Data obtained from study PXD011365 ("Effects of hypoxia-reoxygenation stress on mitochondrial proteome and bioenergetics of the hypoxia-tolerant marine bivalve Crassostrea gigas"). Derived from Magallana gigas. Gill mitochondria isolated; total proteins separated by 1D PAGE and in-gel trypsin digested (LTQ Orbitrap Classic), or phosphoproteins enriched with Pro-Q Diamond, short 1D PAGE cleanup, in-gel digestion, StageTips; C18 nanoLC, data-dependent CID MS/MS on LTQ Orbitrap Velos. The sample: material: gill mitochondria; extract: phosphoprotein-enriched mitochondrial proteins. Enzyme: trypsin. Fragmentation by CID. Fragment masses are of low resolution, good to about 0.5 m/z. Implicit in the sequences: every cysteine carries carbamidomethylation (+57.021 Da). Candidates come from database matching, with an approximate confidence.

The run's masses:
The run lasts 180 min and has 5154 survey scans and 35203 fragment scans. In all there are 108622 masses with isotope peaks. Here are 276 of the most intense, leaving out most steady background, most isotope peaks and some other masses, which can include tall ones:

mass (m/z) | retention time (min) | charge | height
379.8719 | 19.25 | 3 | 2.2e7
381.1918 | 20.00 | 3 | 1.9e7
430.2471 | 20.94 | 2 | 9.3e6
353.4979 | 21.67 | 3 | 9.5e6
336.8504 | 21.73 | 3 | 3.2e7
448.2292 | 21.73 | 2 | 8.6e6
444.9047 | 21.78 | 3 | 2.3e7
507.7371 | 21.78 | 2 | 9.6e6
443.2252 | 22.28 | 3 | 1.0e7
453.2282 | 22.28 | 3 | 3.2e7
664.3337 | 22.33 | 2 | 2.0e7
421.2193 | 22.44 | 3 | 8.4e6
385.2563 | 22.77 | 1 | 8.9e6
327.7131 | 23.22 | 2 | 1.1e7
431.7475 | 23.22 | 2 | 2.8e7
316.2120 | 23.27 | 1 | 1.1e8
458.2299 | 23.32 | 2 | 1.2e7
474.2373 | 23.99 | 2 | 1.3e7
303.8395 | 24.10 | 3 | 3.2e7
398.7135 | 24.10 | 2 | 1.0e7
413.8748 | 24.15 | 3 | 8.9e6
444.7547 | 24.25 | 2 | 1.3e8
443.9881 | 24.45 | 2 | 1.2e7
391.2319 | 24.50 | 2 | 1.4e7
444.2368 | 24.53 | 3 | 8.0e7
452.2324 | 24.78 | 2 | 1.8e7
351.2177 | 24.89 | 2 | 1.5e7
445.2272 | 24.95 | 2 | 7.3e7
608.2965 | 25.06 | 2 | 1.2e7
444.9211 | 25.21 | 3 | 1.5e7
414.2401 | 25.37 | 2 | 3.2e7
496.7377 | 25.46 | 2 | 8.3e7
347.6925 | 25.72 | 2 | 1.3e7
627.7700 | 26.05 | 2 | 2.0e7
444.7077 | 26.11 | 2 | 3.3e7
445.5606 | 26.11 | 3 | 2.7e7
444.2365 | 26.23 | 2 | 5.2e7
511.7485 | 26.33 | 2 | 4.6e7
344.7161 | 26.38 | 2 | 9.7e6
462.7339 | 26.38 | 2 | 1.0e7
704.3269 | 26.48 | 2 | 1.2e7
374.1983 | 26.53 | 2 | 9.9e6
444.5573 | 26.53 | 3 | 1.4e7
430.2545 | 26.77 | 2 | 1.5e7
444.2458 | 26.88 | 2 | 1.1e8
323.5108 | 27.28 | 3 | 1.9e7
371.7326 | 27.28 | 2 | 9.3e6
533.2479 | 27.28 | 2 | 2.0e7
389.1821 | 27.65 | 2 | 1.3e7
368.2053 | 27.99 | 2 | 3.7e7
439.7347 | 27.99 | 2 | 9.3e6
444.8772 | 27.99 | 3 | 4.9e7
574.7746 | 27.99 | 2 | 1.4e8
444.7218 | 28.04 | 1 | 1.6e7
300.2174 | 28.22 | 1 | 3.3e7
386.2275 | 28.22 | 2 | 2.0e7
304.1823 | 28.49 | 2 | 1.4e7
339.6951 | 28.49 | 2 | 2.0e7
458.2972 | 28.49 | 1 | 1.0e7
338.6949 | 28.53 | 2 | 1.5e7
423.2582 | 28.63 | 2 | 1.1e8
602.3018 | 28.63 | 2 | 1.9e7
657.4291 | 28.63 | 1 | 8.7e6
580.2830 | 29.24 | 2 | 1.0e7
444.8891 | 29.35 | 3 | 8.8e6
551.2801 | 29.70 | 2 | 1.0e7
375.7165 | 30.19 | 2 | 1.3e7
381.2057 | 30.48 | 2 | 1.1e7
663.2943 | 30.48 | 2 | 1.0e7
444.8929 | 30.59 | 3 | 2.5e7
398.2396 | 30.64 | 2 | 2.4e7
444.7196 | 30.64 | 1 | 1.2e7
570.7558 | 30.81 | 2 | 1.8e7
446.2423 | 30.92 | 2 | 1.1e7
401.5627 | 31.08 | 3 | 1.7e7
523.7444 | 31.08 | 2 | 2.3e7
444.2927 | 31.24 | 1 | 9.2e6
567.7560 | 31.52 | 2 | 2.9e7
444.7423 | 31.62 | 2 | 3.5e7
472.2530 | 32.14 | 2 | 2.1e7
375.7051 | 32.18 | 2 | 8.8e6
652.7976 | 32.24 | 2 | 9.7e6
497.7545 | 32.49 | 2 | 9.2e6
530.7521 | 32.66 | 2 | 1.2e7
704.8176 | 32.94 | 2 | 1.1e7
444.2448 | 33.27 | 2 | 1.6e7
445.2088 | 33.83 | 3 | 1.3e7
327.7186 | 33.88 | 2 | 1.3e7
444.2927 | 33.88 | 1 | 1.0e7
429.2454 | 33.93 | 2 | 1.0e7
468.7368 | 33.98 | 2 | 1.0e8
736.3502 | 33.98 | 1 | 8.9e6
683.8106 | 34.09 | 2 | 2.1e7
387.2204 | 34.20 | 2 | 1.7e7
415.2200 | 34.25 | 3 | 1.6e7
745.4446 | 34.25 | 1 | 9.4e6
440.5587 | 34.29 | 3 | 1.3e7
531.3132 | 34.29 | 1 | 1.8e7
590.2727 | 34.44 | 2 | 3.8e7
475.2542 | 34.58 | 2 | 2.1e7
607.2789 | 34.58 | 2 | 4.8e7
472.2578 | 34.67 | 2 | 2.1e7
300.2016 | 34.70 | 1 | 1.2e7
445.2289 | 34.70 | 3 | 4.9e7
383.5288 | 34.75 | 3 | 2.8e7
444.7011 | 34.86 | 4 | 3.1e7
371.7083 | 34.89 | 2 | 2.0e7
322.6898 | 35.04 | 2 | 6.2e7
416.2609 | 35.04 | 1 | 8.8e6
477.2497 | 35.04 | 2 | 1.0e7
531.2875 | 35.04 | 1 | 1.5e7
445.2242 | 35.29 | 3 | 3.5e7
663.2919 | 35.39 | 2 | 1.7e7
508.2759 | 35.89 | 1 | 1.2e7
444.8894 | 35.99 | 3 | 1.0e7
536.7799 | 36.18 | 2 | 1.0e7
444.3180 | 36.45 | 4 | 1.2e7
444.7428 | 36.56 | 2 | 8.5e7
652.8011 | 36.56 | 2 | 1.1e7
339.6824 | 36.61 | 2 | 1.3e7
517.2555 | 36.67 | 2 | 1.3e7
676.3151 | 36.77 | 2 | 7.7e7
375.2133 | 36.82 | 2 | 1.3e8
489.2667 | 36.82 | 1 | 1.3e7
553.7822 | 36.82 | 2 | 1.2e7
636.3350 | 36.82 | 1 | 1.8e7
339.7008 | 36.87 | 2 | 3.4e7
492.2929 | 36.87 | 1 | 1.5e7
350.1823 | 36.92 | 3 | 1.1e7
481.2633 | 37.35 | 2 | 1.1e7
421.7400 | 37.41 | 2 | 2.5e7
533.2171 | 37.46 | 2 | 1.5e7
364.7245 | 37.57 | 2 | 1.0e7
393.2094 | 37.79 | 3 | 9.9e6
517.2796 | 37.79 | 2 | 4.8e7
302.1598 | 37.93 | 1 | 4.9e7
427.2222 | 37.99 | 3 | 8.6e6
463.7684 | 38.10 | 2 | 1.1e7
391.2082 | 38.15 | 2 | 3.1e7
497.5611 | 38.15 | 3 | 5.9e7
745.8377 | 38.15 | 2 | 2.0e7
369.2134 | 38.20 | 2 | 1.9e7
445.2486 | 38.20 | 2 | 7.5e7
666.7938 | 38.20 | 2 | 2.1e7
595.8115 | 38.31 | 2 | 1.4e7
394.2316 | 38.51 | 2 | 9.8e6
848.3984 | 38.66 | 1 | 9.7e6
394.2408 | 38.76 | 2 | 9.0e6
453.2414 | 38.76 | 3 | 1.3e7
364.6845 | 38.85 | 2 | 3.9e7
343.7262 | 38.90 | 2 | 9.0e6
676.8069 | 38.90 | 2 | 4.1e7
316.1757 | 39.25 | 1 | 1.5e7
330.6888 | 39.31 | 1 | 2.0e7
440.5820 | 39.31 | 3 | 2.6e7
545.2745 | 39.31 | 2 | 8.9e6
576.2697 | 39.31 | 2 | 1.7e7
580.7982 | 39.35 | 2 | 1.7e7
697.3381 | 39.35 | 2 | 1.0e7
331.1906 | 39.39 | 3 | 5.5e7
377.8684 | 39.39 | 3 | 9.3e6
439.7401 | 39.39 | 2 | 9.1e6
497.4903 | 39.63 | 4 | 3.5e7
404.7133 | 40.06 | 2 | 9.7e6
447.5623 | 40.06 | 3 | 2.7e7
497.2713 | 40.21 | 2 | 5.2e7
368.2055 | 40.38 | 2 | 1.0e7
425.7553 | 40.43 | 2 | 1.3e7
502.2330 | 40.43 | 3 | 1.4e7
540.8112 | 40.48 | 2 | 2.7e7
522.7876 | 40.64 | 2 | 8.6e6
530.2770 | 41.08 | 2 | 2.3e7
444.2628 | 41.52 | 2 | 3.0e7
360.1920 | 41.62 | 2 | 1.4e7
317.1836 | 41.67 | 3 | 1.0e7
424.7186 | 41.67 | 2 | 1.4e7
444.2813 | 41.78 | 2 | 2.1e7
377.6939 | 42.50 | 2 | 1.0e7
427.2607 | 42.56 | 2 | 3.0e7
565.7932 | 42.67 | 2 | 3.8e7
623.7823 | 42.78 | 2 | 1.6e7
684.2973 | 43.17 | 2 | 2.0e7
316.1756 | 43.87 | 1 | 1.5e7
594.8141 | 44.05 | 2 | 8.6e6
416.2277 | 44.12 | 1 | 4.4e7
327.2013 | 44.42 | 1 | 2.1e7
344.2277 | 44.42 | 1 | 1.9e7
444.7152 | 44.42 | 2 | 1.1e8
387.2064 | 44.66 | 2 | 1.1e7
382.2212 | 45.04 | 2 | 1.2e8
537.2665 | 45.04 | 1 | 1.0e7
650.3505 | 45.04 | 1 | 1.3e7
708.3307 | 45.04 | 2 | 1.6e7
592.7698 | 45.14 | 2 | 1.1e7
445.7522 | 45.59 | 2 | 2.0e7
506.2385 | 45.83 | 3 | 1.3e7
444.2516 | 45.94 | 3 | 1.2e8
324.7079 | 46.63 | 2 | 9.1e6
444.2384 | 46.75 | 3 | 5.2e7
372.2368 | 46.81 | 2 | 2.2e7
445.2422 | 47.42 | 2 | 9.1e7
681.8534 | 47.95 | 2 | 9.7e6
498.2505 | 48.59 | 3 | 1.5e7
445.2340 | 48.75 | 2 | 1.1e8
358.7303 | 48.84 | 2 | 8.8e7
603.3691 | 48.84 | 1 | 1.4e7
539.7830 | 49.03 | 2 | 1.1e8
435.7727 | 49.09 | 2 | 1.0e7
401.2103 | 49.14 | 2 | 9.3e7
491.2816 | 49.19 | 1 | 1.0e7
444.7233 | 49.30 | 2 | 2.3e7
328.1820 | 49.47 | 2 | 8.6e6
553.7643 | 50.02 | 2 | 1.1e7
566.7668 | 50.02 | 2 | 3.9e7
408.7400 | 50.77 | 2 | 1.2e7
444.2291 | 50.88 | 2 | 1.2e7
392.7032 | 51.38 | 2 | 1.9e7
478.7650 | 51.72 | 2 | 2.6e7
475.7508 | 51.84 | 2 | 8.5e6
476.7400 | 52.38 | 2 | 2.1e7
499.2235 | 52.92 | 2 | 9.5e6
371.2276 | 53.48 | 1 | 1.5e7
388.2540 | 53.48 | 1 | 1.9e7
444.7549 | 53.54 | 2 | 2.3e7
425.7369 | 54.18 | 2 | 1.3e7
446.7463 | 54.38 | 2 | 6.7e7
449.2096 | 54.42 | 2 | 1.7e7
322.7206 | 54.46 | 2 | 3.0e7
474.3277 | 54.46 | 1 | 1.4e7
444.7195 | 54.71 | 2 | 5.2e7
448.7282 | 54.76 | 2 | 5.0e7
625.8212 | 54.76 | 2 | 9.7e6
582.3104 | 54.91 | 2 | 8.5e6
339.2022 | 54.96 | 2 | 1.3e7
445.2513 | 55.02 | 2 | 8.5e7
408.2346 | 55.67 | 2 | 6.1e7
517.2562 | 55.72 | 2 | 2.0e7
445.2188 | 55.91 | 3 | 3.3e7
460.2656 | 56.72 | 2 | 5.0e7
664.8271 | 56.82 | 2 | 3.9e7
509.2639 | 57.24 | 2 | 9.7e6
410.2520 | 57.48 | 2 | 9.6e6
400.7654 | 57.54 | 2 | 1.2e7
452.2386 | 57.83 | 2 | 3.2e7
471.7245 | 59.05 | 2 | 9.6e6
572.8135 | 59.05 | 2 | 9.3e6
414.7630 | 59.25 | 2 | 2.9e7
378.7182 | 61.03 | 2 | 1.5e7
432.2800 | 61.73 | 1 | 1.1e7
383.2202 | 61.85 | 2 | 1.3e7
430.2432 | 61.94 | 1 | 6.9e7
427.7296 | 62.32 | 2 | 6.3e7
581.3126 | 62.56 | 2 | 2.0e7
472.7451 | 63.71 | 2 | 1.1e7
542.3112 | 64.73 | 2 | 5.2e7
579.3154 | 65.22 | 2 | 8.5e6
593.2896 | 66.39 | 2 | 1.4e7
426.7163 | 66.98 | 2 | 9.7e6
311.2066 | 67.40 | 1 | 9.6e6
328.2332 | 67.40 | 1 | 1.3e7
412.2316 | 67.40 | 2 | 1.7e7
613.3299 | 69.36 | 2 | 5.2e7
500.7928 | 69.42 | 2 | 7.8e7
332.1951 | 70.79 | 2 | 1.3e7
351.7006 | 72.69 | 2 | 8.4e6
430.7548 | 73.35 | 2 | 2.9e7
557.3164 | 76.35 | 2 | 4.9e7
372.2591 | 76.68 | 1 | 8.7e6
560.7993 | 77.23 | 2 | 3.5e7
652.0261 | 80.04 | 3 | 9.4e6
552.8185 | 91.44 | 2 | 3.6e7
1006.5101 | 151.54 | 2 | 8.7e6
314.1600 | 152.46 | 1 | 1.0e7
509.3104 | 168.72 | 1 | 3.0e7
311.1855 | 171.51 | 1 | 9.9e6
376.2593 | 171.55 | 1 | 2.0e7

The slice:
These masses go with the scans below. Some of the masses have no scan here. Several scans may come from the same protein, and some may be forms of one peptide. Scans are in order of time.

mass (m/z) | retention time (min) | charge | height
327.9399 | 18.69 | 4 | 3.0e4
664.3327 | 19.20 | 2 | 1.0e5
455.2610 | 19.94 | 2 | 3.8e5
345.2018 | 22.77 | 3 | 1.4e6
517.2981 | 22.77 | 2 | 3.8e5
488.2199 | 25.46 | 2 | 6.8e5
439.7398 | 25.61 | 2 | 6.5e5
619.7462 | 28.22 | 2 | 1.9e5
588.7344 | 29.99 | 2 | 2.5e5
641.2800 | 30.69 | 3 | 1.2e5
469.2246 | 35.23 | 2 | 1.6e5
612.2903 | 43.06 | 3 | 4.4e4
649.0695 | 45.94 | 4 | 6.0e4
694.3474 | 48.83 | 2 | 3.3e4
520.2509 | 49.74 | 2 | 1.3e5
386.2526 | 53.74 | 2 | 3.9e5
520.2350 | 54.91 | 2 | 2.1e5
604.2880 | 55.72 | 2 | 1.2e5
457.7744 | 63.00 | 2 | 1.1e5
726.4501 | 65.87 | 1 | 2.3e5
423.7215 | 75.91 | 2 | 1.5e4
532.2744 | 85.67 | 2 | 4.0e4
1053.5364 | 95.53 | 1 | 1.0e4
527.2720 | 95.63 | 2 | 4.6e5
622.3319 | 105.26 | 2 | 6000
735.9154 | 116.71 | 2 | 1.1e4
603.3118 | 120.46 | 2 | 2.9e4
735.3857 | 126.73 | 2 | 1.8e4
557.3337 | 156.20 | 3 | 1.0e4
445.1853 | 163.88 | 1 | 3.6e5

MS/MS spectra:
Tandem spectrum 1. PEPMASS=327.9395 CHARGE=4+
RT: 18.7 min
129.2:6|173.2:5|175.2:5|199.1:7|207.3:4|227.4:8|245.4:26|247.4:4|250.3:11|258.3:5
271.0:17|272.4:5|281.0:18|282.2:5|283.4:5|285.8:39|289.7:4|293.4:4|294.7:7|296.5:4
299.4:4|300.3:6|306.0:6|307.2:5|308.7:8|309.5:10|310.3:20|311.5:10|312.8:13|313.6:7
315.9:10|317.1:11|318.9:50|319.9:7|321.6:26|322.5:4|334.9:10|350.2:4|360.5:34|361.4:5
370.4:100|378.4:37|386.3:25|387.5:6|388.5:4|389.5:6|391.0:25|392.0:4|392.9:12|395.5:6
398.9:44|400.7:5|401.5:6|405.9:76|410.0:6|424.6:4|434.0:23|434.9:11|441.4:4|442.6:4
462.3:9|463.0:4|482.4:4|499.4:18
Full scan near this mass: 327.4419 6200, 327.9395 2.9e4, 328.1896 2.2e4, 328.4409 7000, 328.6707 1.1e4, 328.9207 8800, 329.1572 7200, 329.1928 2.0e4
Fragment assignments:
334.9 → y6^2+
370.4 → y7^2+ +A
405.9 → y8^2+ +A
271.0 → y8^3+
462.3 → y9^2+ +L
308.7 → y9^3+
386.3 → b3 +RTQ
499.4 → b4 +L
250.3 → b4^2+
285.8 → b5^2+ +A
321.6 → b6^2+ +A
387.5 → b3 isotope
Shortlist:
1. RTQLAAGEVHVK: probable
Source protein: Docking protein 1 (CGI_10014378, K1Q7H3, Magallana gigas)

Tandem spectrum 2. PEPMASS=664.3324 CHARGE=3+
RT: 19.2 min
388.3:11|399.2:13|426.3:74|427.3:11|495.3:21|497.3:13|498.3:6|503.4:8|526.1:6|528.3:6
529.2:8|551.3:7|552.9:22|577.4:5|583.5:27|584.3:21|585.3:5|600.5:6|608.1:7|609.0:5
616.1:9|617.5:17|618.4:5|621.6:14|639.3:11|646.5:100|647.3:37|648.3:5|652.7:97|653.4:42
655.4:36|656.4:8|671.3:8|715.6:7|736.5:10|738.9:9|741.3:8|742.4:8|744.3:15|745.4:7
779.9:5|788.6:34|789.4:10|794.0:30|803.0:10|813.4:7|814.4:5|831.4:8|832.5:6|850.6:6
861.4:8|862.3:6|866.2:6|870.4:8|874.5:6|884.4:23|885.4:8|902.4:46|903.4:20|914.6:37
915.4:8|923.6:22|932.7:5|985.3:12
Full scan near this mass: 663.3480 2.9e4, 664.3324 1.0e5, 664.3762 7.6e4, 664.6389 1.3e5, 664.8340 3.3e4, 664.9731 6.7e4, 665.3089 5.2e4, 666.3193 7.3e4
Fragment assignments: none made
Shortlist: unassigned

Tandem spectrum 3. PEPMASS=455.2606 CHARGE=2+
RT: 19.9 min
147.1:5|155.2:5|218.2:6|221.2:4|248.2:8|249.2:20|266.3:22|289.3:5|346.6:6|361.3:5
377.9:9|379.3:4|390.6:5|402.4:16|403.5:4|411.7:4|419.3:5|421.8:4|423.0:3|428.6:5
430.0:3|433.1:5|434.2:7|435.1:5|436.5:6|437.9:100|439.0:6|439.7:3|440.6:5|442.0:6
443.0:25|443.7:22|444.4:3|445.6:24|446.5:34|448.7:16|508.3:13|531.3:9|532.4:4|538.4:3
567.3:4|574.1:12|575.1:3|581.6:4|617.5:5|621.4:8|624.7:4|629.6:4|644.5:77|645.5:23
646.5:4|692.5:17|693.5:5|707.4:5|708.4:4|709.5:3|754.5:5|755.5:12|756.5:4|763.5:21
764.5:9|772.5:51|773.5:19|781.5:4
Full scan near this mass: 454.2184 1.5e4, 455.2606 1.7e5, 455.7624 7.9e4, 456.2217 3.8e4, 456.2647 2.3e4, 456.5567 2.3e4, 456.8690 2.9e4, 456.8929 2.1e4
Fragment assignments:
147.1 → y1 +K
218.2 → y2 +A
289.3 → y3 +A
402.4 → y4 +L
531.3 → y5 +E
644.5 → y6 +L
772.5 → y7 +Q
379.3 → b3 +HQL
508.3 → b4 +E
621.4 → b5 +L
692.5 → b6 +A
763.5 → b7 +A
754.5 → y7-18
755.5 → y7-17
377.9 → y7-18^2+
248.2 → b2-18
249.2 → b2-17
361.3 → b3-18
266.3 → b2 or y5^2+
446.5 → p-18^2+
403.5 → y4 isotope
532.4 → y5 isotope
645.5 → y6 isotope
693.5 → b6 isotope
756.5 → y7-17 isotope
764.5 → b7 isotope
773.5 → y7 isotope
Shortlist:
1. HQLELAAK: confident
Source protein: Zinc transporter ZIP10 (A0A8W8NHP4, Magallana gigas)

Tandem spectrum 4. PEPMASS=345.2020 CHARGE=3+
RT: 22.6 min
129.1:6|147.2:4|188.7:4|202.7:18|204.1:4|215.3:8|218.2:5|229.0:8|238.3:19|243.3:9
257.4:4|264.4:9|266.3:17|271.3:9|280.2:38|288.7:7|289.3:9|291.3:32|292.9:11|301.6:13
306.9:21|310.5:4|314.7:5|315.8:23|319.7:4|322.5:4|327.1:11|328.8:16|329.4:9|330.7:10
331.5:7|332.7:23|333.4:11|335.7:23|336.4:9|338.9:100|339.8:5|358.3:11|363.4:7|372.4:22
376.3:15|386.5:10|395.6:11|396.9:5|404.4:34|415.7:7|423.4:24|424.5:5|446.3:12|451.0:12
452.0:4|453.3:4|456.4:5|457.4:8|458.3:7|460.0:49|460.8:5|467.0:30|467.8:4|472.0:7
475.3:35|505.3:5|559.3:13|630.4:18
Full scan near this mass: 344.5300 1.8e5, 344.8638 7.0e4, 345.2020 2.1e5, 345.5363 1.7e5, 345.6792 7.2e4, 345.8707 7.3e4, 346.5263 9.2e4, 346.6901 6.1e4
Fragment assignments:
147.2 → y1 +K
204.1 → y2 +G
291.3 → y3 +S
404.4 → y4 +I
202.7 → y4^2+
475.3 → y5 +A
238.3 → y5^2+
288.7 → y6^2+ +T
467.0 → y9^2+ +KDI
559.3 → b5
280.2 → b5^2+
630.4 → b6 +A
315.8 → b6^2+
372.4 → b7^2+ +I
129.1 → y1-18
306.9 → b6-18^2+
Shortlist:
1. TKDITAISGK: confident
Source protein: Sodium/calcium exchanger 3 (CGI_10016450, K1RGC9, Magallana gigas)

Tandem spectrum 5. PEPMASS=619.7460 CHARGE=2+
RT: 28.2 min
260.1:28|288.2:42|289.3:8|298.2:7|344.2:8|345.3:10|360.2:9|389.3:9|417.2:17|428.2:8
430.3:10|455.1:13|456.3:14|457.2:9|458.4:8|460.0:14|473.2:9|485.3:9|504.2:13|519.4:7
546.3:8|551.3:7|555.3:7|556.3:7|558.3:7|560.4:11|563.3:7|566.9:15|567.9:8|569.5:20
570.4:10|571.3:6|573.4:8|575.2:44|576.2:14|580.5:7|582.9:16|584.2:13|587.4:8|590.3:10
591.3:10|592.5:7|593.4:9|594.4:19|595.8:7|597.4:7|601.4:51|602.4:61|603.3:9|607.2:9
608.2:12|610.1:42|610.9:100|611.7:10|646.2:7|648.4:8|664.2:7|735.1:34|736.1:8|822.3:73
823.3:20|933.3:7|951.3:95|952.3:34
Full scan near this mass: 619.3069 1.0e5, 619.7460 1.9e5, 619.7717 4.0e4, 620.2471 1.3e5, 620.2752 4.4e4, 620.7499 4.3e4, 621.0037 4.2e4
Fragment assignments:
575.2 → y5
822.3 → y7 +SC
951.3 → y8 +E
417.2 → b3 +TWE
504.2 → b4 +S
664.2 → b5 +C
558.3 → y5-17
646.2 → b5-18
260.1 → a2
288.2 → b2 or y5^2+
610.9 → p-18^2+
576.2 → y5 isotope
823.3 → y7 isotope
952.3 → y8 isotope
Shortlist:
1. TWESCN(+0.98)GNNR: probable
Source protein: Transporter (CGI_10011255, K1RLB2, Magallana gigas)

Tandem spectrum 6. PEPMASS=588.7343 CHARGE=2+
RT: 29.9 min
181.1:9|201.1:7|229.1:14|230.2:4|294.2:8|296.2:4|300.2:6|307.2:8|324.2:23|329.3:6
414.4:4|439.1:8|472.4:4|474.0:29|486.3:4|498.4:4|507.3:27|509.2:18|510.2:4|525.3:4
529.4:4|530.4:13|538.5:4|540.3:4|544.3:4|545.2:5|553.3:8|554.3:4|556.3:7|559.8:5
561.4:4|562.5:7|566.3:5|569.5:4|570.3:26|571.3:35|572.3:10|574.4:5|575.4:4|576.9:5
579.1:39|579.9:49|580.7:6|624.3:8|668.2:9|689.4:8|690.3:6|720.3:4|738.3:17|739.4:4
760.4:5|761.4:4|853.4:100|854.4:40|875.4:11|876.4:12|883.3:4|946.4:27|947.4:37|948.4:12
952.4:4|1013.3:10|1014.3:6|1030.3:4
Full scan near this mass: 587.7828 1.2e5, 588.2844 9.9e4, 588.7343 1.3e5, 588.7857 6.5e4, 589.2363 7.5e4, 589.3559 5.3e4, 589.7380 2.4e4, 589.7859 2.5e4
Fragment assignments:
294.2 → y2 +FK
509.2 → y4 +SQ
624.3 → y5 +D
738.3 → y6 +N
853.4 → y7 +D
507.3 → y8^2+ +C
324.2 → b2 +YC
439.1 → b3 +D
553.3 → b4 +N
668.2 → b5 +D
883.3 → b7 +SQ
1030.3 → b8 +F
720.3 → y6-18
296.2 → a2
1013.3 → y8 or b8-17
579.9 → p-18^2+
510.2 → y4 isotope
739.4 → y6 isotope
854.4 → y7 isotope
Shortlist:
1. YCDNDSQFK: confident
Source protein: Uncharacterized protein (A0A8W8JX15, Magallana gigas)

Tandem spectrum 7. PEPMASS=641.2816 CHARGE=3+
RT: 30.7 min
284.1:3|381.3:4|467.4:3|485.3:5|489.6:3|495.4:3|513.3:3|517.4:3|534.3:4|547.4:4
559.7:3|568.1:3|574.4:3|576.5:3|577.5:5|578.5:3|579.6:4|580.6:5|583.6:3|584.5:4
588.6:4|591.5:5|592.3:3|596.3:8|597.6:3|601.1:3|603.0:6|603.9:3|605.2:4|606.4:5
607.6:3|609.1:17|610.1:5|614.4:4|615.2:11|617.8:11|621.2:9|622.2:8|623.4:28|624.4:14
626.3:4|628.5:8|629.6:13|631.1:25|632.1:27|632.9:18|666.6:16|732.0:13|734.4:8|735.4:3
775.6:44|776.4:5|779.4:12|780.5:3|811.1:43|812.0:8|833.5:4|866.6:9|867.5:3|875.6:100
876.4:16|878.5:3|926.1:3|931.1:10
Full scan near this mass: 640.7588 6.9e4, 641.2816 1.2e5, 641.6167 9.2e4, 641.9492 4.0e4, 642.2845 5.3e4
Fragment assignments:
631.1 → y11^2+
666.6 → y12^2+ +A
732.0 → y13^2+ +M
775.6 → y14^2+ +S
811.1 → y15^2+ +A
875.6 → y16^2+ +E
926.1 → y17^2+ +T
617.8 → y17^3+
284.1 → b3-18
Shortlist:
1. ATEASMAGEEGEEEEKPK: probable
Source protein: Dynein heavy chain 10, axonemal (CGI_10024887, K1R5R4, Magallana gigas)

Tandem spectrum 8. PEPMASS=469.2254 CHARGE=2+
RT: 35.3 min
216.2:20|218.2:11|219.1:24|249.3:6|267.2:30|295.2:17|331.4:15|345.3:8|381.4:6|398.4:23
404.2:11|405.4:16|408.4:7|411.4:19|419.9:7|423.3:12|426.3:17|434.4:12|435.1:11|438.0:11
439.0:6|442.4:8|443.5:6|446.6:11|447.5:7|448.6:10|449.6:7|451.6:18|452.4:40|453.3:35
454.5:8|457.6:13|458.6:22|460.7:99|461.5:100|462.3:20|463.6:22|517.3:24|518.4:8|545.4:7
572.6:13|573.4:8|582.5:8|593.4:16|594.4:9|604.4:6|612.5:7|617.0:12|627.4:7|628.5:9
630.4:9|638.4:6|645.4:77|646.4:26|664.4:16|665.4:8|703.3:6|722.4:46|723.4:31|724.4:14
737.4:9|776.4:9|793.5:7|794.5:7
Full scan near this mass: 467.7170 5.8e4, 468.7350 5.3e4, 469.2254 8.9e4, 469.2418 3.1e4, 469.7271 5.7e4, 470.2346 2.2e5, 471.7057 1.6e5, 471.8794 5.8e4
Fragment assignments:
218.2 → y2 +AK
331.4 → y3 +I
462.3 → y4 +M
593.4 → y5 +M
722.4 → y6 +E
216.2 → b2 +TN
345.3 → b3 +E
703.3 → b6-17
460.7 → p-18^2+
Shortlist:
1. TNEMMIAK: probable
Source protein: Cilia-and flagella-associated protein 44 (A0A8W8KXQ6, Magallana gigas)

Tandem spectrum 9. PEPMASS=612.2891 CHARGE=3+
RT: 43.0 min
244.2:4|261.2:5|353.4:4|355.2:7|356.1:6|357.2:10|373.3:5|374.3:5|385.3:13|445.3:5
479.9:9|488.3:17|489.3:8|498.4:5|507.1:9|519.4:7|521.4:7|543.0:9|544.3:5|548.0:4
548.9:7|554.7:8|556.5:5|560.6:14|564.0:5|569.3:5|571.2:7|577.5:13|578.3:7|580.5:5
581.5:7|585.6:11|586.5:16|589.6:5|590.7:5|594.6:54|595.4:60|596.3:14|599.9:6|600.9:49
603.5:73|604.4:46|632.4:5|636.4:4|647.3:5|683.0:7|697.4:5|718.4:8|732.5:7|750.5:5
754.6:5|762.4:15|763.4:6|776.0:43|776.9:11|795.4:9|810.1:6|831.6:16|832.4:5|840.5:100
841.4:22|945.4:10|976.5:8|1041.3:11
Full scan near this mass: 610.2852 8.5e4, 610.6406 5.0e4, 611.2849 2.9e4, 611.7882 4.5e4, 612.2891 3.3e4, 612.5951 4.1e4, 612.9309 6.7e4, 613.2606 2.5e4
Fragment assignments: none made
Shortlist: unknown

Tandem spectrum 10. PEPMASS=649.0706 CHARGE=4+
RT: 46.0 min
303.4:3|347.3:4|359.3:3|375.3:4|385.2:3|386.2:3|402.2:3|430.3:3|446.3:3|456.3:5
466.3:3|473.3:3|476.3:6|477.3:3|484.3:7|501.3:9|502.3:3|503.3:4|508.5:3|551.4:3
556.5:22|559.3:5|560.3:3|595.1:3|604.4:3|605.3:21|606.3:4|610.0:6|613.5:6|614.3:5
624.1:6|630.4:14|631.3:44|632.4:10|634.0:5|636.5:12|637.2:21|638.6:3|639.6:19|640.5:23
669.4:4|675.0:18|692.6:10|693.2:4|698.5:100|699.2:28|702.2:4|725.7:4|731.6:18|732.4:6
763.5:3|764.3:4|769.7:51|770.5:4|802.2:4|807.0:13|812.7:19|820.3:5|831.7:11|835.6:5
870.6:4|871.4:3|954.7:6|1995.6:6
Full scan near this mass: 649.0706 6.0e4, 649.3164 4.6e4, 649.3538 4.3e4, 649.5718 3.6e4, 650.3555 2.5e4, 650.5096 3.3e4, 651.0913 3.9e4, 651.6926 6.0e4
Fragment assignments:
303.4 → y2 +KR
503.3 → y4 +AE
802.2 → y14^2+
604.4 → y16^3+ +AH
954.7 → y17^2+ +P
675.0 → y18^3+ +N
698.5 → y19^3+ +A
769.7 → y21^3+ +NV
812.7 → y22^3+ +E
831.7 → y23^3+ +G
402.2 → b4
501.3 → b5 +V
871.4 → y8-17
692.6 → y19-18^3+
385.2 → b4-17
484.3 → b5-17
669.4 → b7-17
473.3 → a5
731.6 → y20^3+ or b14^2+
807.0 → b23^3+ or y22-17^3+
502.3 → b5 isotope
Shortlist:
1. TGENVANPAHTEKLDQAANEAEKR: confident
Source protein: Adenylate kinase isoenzyme 5 (A0A8W8KME6, Magallana gigas)

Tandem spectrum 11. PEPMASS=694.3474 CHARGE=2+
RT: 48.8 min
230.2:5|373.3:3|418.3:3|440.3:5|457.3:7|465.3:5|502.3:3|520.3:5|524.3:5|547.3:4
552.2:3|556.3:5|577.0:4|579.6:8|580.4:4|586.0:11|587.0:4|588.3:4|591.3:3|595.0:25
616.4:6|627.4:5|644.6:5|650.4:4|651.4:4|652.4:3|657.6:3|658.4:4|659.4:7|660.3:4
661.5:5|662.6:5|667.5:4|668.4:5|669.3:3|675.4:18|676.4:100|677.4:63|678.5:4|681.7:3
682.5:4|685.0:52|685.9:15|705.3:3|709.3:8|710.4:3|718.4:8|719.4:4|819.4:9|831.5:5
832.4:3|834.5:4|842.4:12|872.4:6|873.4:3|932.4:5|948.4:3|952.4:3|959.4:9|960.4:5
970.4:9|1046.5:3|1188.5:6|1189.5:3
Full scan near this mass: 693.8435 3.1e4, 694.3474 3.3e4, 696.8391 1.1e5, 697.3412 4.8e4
Fragment assignments: none made
Shortlist: unidentified

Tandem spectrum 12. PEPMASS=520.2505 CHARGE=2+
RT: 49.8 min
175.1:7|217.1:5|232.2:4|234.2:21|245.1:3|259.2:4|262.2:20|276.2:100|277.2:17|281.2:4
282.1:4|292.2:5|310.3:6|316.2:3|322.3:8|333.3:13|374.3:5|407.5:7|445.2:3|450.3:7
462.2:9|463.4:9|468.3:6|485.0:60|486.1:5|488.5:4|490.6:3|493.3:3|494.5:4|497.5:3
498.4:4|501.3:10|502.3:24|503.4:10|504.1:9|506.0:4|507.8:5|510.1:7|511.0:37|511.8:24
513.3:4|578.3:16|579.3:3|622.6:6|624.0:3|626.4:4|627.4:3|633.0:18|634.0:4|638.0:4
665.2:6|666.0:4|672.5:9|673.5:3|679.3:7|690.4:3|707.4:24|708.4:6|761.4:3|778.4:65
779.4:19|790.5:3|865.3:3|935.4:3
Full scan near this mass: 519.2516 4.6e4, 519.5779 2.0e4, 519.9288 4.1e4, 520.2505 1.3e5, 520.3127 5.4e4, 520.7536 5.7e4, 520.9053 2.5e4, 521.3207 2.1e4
Fragment assignments:
175.1 → y1 +R
322.3 → y2 +F
450.3 → y3 +Q
578.3 → y4 +Q
707.4 → y5 +E
778.4 → y6 +A
262.2 → b2 +NF
333.3 → b3 +A
462.2 → b4 +E
761.4 → y6-17
245.1 → b2-17
316.2 → b3-17
445.2 → b4-17
234.2 → a2
511.0 → p-18^2+
579.3 → y4 isotope
708.4 → y5 isotope
779.4 → y6 isotope
Shortlist:
1. NFAEQQFR: confident
Source protein: Uncharacterized protein (A0A8W8P4B7, Magallana gigas)

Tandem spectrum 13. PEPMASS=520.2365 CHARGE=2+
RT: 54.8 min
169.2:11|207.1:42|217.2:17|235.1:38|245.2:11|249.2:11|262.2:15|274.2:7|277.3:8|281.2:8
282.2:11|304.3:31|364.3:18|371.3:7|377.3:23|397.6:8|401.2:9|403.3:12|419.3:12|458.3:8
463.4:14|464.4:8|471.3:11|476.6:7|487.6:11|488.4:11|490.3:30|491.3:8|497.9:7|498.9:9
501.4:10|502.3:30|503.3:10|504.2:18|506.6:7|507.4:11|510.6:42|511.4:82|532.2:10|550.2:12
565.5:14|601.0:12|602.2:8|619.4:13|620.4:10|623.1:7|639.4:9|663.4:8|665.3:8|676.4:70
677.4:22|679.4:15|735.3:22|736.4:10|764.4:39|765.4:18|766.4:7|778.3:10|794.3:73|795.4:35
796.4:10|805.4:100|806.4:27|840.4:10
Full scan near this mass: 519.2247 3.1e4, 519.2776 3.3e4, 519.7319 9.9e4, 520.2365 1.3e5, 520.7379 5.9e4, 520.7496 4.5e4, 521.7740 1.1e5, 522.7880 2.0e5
Fragment assignments:
262.2 → y2 +SR
377.3 → y3 +D
490.3 → y4 +L
619.4 → y5 +E
676.4 → y6 +G
805.4 → y7 +E
235.1 → b2 +SF
364.3 → b3 +E
550.2 → b5 +GE
663.4 → b6 +L
778.3 → b7 +D
245.2 → y2-17
217.2 → b2-18
532.2 → b5-18
207.1 → a2
403.3 → y7^2+ or b4-18
511.4 → p-18^2+
491.3 → y4 isotope
677.4 → y6 isotope
806.4 → y7 isotope
Shortlist:
1. SFEGELDSR: confident
Source protein: Cilia-and flagella-associated protein 44 (A0A8W8KXQ6, Magallana gigas)

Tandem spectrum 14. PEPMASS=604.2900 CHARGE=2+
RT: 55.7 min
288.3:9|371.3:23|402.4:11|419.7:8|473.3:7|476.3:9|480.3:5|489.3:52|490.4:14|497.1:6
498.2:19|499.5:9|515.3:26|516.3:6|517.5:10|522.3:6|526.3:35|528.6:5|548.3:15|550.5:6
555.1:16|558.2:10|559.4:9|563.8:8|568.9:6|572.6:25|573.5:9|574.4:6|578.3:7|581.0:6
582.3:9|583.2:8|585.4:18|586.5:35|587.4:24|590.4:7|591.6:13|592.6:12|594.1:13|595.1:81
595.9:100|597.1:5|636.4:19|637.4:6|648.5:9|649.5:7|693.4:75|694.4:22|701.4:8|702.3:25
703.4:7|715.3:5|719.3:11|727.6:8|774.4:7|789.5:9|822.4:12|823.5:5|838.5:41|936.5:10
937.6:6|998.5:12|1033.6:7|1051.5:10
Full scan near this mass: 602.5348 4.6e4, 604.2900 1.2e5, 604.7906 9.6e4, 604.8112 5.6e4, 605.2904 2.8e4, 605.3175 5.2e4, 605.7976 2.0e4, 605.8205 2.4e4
Fragment assignments:
288.3 → y2 +IR
402.4 → y3 +N
489.3 → y4 +S
636.4 → y5 +F
693.4 → y6 +G
822.4 → y7 +E
936.5 → y8 +N
1051.5 → y9 +D
526.3 → y9^2+
515.3 → b5
719.3 → b7 +GF
498.2 → b5-17
701.4 → b7-18
702.3 → b7-17
595.1 → p-18^2+
490.4 → y4 isotope
516.3 → b5 isotope
637.4 → y5 isotope
694.4 → y6 isotope
703.4 → b7-17 isotope
823.5 → y7 isotope
937.6 → y8 isotope
Shortlist:
1. GVDNEGFSNIR: confident
Source protein: Transporter (CGI_10011255, K1RLB2, Magallana gigas)

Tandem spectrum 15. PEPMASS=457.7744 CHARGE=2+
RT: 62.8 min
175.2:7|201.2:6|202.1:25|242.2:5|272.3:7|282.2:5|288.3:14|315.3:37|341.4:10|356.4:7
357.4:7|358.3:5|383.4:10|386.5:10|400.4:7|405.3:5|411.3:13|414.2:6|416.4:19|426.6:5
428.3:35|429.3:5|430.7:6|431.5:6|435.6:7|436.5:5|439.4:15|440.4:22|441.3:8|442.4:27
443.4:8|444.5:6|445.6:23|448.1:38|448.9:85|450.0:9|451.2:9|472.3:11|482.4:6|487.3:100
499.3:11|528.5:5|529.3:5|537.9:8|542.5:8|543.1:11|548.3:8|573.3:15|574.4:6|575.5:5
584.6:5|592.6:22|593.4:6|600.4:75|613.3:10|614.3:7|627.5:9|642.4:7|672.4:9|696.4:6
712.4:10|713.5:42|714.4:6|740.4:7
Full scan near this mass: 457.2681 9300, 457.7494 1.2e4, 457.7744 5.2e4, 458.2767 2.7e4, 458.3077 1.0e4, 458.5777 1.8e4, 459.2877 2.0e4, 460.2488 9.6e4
Fragment assignments:
175.2 → y1 +R
288.3 → y2 +I
416.4 → y3 +Q
487.3 → y4 +A
600.4 → y5 +L
713.5 → y6 +L
202.1 → b2 +SN
315.3 → b3 +L
428.3 → b4 +L
499.3 → b5 +A
627.5 → b6 +Q
740.4 → b7 +I
411.3 → b4-17
448.9 → p-18^2+
429.3 → b4 isotope
714.4 → y6 isotope
Shortlist:
1. SNLLAQIR: confident
Source protein: Wiskott-Aldrich syndrome protein family member (CGI_10016382, K1QU51, Magallana gigas)

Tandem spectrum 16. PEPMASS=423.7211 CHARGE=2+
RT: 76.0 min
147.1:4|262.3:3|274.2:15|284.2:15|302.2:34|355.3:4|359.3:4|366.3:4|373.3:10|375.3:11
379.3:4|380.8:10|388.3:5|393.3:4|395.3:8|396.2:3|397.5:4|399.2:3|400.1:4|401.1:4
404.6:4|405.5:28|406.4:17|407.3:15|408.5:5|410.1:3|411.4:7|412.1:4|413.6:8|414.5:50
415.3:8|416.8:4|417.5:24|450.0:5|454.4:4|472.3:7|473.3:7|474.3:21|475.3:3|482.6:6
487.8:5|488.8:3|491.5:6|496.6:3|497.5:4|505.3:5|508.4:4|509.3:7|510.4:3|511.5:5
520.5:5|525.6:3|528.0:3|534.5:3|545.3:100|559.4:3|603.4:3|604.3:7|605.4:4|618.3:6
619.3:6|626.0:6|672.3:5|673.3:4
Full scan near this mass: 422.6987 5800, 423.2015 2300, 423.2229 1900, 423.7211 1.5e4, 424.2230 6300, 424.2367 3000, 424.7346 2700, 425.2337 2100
Fragment assignments:
147.1 → y1 +K
262.3 → y2 +D
375.3 → y3 +I
474.3 → y4 +V
545.3 → y5 +A
302.2 → b2 +DW
373.3 → b3 +A
472.3 → b4 +V
284.2 → b2-18
355.3 → b3-18
274.2 → a2
414.5 → p-18^2+
475.3 → y4 isotope
Shortlist:
1. DWAVIDK: confident
Source protein: Uncharacterized protein (CGI_10026014, K1QTQ7, Magallana gigas)

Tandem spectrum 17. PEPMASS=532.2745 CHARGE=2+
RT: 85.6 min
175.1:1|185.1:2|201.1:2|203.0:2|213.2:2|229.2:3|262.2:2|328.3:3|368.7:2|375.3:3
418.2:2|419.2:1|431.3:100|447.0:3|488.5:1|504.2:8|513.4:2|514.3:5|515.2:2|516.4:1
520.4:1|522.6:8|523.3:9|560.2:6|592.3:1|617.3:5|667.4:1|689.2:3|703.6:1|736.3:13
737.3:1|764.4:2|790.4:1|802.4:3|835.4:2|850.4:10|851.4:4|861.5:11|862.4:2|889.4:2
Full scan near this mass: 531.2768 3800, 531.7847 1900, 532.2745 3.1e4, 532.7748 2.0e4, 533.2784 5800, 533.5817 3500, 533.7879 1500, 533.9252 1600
Fragment assignments:
262.2 → y2 +SR
375.3 → y3 +I
504.2 → y4 +E
617.3 → y5 +L
861.5 → y7 +PF
431.3 → y7^2+
560.2 → b5
689.2 → b6 +E
802.4 → b7 +I
889.4 → b8 +S
523.3 → p-18^2+
862.4 → y7 isotope
Shortlist:
1. SDPFLEISR: confident
Source protein: Copine-3 (CGI_10011897, K1PQ79, Magallana gigas)

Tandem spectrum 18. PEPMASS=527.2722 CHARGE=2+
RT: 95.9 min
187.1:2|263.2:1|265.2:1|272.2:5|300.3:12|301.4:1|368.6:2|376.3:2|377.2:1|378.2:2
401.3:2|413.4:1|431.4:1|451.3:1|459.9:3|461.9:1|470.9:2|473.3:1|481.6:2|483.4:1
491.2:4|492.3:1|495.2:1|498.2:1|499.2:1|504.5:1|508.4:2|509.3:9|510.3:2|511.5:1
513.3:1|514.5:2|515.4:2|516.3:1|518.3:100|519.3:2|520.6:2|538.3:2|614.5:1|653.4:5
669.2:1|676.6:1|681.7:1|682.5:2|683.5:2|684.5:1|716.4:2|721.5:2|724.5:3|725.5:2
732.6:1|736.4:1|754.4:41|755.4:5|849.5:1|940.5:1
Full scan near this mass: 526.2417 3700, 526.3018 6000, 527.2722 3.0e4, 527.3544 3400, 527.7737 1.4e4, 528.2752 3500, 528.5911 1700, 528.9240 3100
Fragment assignments:
653.4 → y5
754.4 → y6 +T
300.3 → b2 +LW
272.2 → a2
518.3 → p-18^2+
755.4 → y6 isotope
Shortlist:
1. LWTDSYLR: confident
Source protein: Uncharacterized protein (A0A8W8IC03, Magallana gigas)

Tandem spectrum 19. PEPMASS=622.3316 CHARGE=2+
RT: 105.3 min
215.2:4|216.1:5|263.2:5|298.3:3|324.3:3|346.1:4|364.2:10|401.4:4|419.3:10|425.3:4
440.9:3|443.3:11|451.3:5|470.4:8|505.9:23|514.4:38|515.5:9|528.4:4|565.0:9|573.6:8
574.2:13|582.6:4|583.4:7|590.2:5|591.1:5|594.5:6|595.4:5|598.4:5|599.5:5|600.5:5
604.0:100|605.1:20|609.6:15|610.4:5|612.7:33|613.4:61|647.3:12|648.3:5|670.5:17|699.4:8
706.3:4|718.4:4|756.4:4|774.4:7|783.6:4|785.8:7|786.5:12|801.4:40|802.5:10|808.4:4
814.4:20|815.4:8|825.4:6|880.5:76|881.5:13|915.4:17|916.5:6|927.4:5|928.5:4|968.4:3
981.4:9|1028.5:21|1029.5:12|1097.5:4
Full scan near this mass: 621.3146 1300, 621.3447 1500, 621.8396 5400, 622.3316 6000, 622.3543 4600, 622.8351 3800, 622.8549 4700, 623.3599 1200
Fragment assignments:
263.2 → y2 +PF
419.3 → y3 +R
801.4 → y6 +PVW
915.4 → y7 +N
1028.5 → y8 +L
216.1 → b2 +NT
443.3 → b4 +LN
825.4 → b7 +PVW
981.4 → b8 +R
425.3 → b4-18
808.4 → b7-17
613.4 → p-18^2+
802.5 → y6 isotope
916.5 → y7 isotope
1029.5 → y8 isotope
Shortlist:
1. NTLNPVWRPF: confident
Source protein: Copine-3 (CGI_10011897, K1PQ79, Magallana gigas)

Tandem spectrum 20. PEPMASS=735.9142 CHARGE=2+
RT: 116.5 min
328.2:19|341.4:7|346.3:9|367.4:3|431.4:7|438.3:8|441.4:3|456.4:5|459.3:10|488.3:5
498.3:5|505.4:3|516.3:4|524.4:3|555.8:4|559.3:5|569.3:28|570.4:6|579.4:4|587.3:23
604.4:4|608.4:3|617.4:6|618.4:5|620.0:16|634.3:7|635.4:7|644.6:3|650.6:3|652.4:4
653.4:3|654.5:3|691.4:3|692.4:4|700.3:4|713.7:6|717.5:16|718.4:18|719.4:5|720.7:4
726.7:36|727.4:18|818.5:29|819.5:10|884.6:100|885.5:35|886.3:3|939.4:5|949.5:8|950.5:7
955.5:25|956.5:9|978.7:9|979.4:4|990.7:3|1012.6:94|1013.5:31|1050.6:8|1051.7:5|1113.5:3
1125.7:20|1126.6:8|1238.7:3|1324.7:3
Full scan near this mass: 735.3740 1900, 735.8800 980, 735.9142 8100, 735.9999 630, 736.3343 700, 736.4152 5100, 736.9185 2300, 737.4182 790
Fragment assignments:
617.4 → y5
884.6 → y8 +PAV
955.5 → y9 +A
1012.6 → y10 +G
1125.7 → y11 +L
1238.7 → y12 +I
620.0 → y12^2+
346.3 → b3 +MTI
459.3 → b4 +L
516.3 → b5 +G
587.3 → b6 +A
1324.7 → b13
328.2 → b3-18
441.4 → b4-18
498.3 → b5-18
569.3 → b6-18
431.4 → a4
559.3 → a6
726.7 → p-18^2+
885.5 → y8 isotope
956.5 → y9 isotope
1013.5 → y10 isotope
1126.6 → y11 isotope
Shortlist:
1. MTILGAPAVEEVIK: confident
Source protein: Proteasome subunit alpha type (A0A8W8HWN1, Magallana gigas)

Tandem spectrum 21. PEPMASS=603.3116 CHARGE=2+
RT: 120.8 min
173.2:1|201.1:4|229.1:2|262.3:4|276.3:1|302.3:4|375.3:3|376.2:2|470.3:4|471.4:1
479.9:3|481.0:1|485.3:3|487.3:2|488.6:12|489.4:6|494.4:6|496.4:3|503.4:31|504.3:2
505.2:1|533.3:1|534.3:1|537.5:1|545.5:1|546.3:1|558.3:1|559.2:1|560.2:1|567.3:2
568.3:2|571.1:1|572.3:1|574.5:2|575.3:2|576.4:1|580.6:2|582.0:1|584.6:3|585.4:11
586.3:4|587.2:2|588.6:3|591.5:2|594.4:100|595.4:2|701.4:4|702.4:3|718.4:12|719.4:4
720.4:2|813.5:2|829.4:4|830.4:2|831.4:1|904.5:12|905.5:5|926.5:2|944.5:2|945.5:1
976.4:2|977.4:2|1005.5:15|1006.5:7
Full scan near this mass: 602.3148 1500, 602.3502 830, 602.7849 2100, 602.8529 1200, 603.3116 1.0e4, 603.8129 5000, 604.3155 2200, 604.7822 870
Fragment assignments:
262.3 → y2 +SR
375.3 → y3 +I
488.6 → y4 +L
904.5 → y7 +WDD
1005.5 → y8 +T
503.4 → y8^2+
201.1 → b2 +SL
302.3 → b3 +T
944.5 → b8
813.5 → b7-18
585.4 → b5-18 or y5-18
718.4 → b6 or y6
594.4 → p-18^2+
905.5 → y7 isotope
945.5 → b8 isotope
1006.5 → y8 isotope
Shortlist:
1. SLTWDDLISR: confident
Source protein: Dynein heavy chain 10, axonemal (CGI_10024887, K1R5R4, Magallana gigas)

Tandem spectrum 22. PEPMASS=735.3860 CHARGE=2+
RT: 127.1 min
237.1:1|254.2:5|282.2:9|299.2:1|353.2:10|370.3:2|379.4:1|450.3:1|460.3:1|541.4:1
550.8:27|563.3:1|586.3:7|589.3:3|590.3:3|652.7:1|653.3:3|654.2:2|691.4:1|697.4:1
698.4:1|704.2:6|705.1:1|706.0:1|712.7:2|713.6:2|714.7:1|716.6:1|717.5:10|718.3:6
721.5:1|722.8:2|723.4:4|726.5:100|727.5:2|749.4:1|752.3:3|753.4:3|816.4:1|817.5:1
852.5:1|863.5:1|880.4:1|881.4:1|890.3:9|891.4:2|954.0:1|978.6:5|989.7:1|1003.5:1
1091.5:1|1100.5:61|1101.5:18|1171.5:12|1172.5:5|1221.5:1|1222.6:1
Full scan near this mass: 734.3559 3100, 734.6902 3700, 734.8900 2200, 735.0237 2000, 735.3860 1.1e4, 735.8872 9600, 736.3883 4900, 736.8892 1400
Fragment assignments: none made
Shortlist: none found

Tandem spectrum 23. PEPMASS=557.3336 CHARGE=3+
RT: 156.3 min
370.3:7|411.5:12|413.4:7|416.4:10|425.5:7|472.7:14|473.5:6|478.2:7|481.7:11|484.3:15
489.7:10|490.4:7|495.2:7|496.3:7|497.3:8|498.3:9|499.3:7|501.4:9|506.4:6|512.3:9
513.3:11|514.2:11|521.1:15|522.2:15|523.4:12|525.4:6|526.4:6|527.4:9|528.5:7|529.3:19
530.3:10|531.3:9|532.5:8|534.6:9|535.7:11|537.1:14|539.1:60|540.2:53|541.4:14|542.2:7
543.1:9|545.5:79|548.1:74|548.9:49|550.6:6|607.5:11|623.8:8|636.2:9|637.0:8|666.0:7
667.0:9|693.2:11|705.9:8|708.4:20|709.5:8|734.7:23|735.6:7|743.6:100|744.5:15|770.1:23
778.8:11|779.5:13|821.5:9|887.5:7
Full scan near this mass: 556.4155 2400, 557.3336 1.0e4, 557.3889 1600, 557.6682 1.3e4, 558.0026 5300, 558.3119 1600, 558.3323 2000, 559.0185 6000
Fragment assignments:
506.4 → y4
708.4 → y6 +TT
821.5 → y7 +L
411.5 → y7^2+
693.2 → y12^2+
743.6 → y13^2+ +T
425.5 → b8^2+
607.5 → y5 or b6
709.5 → y6 isotope
Shortlist:
1. IATLAHEILTTVLFK: probable
Source protein: Uncharacterized protein (A0A8W8JX15, Magallana gigas)

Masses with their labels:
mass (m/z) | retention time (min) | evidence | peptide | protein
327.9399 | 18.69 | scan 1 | RTQLAAGEVHVK | Docking protein 1 (K1Q7H3)
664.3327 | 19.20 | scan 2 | unlabelled | -
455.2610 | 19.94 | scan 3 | HQLELAAK | Zinc transporter ZIP10 (A0A8W8NHP4)
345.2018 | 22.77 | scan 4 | TKDITAISGK | Sodium/calcium exchanger 3 (K1RGC9)
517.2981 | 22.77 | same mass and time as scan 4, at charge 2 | TKDITAISGK | Sodium/calcium exchanger 3 (K1RGC9)
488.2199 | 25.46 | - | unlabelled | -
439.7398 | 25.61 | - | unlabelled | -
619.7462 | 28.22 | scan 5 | TWESCN(+0.98)GNNR | Transporter (K1RLB2)
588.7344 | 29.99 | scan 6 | YCDNDSQFK | Uncharacterized protein (A0A8W8JX15)
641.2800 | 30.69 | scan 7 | ATEASMAGEEGEEEEKPK | Dynein heavy chain 10, axonemal (K1R5R4)
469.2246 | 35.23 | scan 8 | TNEMMIAK | Cilia-and flagella-associated protein 44 (A0A8W8KXQ6)
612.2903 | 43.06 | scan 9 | unlabelled | -
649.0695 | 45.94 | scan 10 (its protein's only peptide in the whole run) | TGENVANPAHTEKLDQAANEAEKR | Adenylate kinase isoenzyme 5 (A0A8W8KME6) (rests on one peptide)
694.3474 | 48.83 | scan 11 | unlabelled | -
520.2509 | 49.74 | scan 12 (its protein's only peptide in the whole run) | NFAEQQFR | Uncharacterized protein (A0A8W8P4B7) (rests on one peptide)
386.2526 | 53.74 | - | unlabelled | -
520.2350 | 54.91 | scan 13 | SFEGELDSR | Cilia-and flagella-associated protein 44 (A0A8W8KXQ6)
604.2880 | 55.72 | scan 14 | GVDNEGFSNIR | Transporter (K1RLB2)
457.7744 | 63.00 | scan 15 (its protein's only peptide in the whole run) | SNLLAQIR | Wiskott-Aldrich syndrome protein family member (K1QU51) (rests on one peptide)
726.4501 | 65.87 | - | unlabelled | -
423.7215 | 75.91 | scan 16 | DWAVIDK | Uncharacterized protein (K1QTQ7)
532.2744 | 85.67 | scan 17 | SDPFLEISR | Copine-3 (K1PQ79)
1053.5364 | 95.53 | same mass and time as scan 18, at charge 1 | LWTDSYLR | Uncharacterized protein (A0A8W8IC03)
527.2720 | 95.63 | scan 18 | LWTDSYLR | Uncharacterized protein (A0A8W8IC03)
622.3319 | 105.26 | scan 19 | NTLNPVWRPF | Copine-3 (K1PQ79)
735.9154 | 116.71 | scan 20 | MTILGAPAVEEVIK | Proteasome subunit alpha type (A0A8W8HWN1)
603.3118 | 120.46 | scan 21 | SLTWDDLISR | Dynein heavy chain 10, axonemal (K1R5R4)
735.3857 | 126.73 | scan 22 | unlabelled | -
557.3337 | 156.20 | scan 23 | IATLAHEILTTVLFK | Uncharacterized protein (A0A8W8JX15)
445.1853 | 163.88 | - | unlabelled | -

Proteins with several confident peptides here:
- Scans 5 and 14: 2 peptides of Transporter (CGI_10011255, K1RLB2, Magallana gigas). These scans cover residues 167-176 and 657-667 of its 668 residues.
- Scans 6 and 23: 2 peptides of Uncharacterized protein (A0A8W8JX15, Magallana gigas). These scans cover residues 155-163 and 498-512 of its 612 residues.
- Scans 7 and 21: 2 peptides of Dynein heavy chain 10, axonemal (CGI_10024887, K1R5R4, Magallana gigas). These scans cover residues 50-59 and 303-320 of its 5116 residues.
- Scans 8 and 13: 2 peptides of Cilia-and flagella-associated protein 44 (A0A8W8KXQ6, Magallana gigas). These scans cover residues 235-242 and 316-324 of its 394 residues.
- Scans 17 and 19: 2 peptides of Copine-3 (CGI_10011897, K1PQ79, Magallana gigas). These scans cover residues 520-528 and 546-555 of its 888 residues.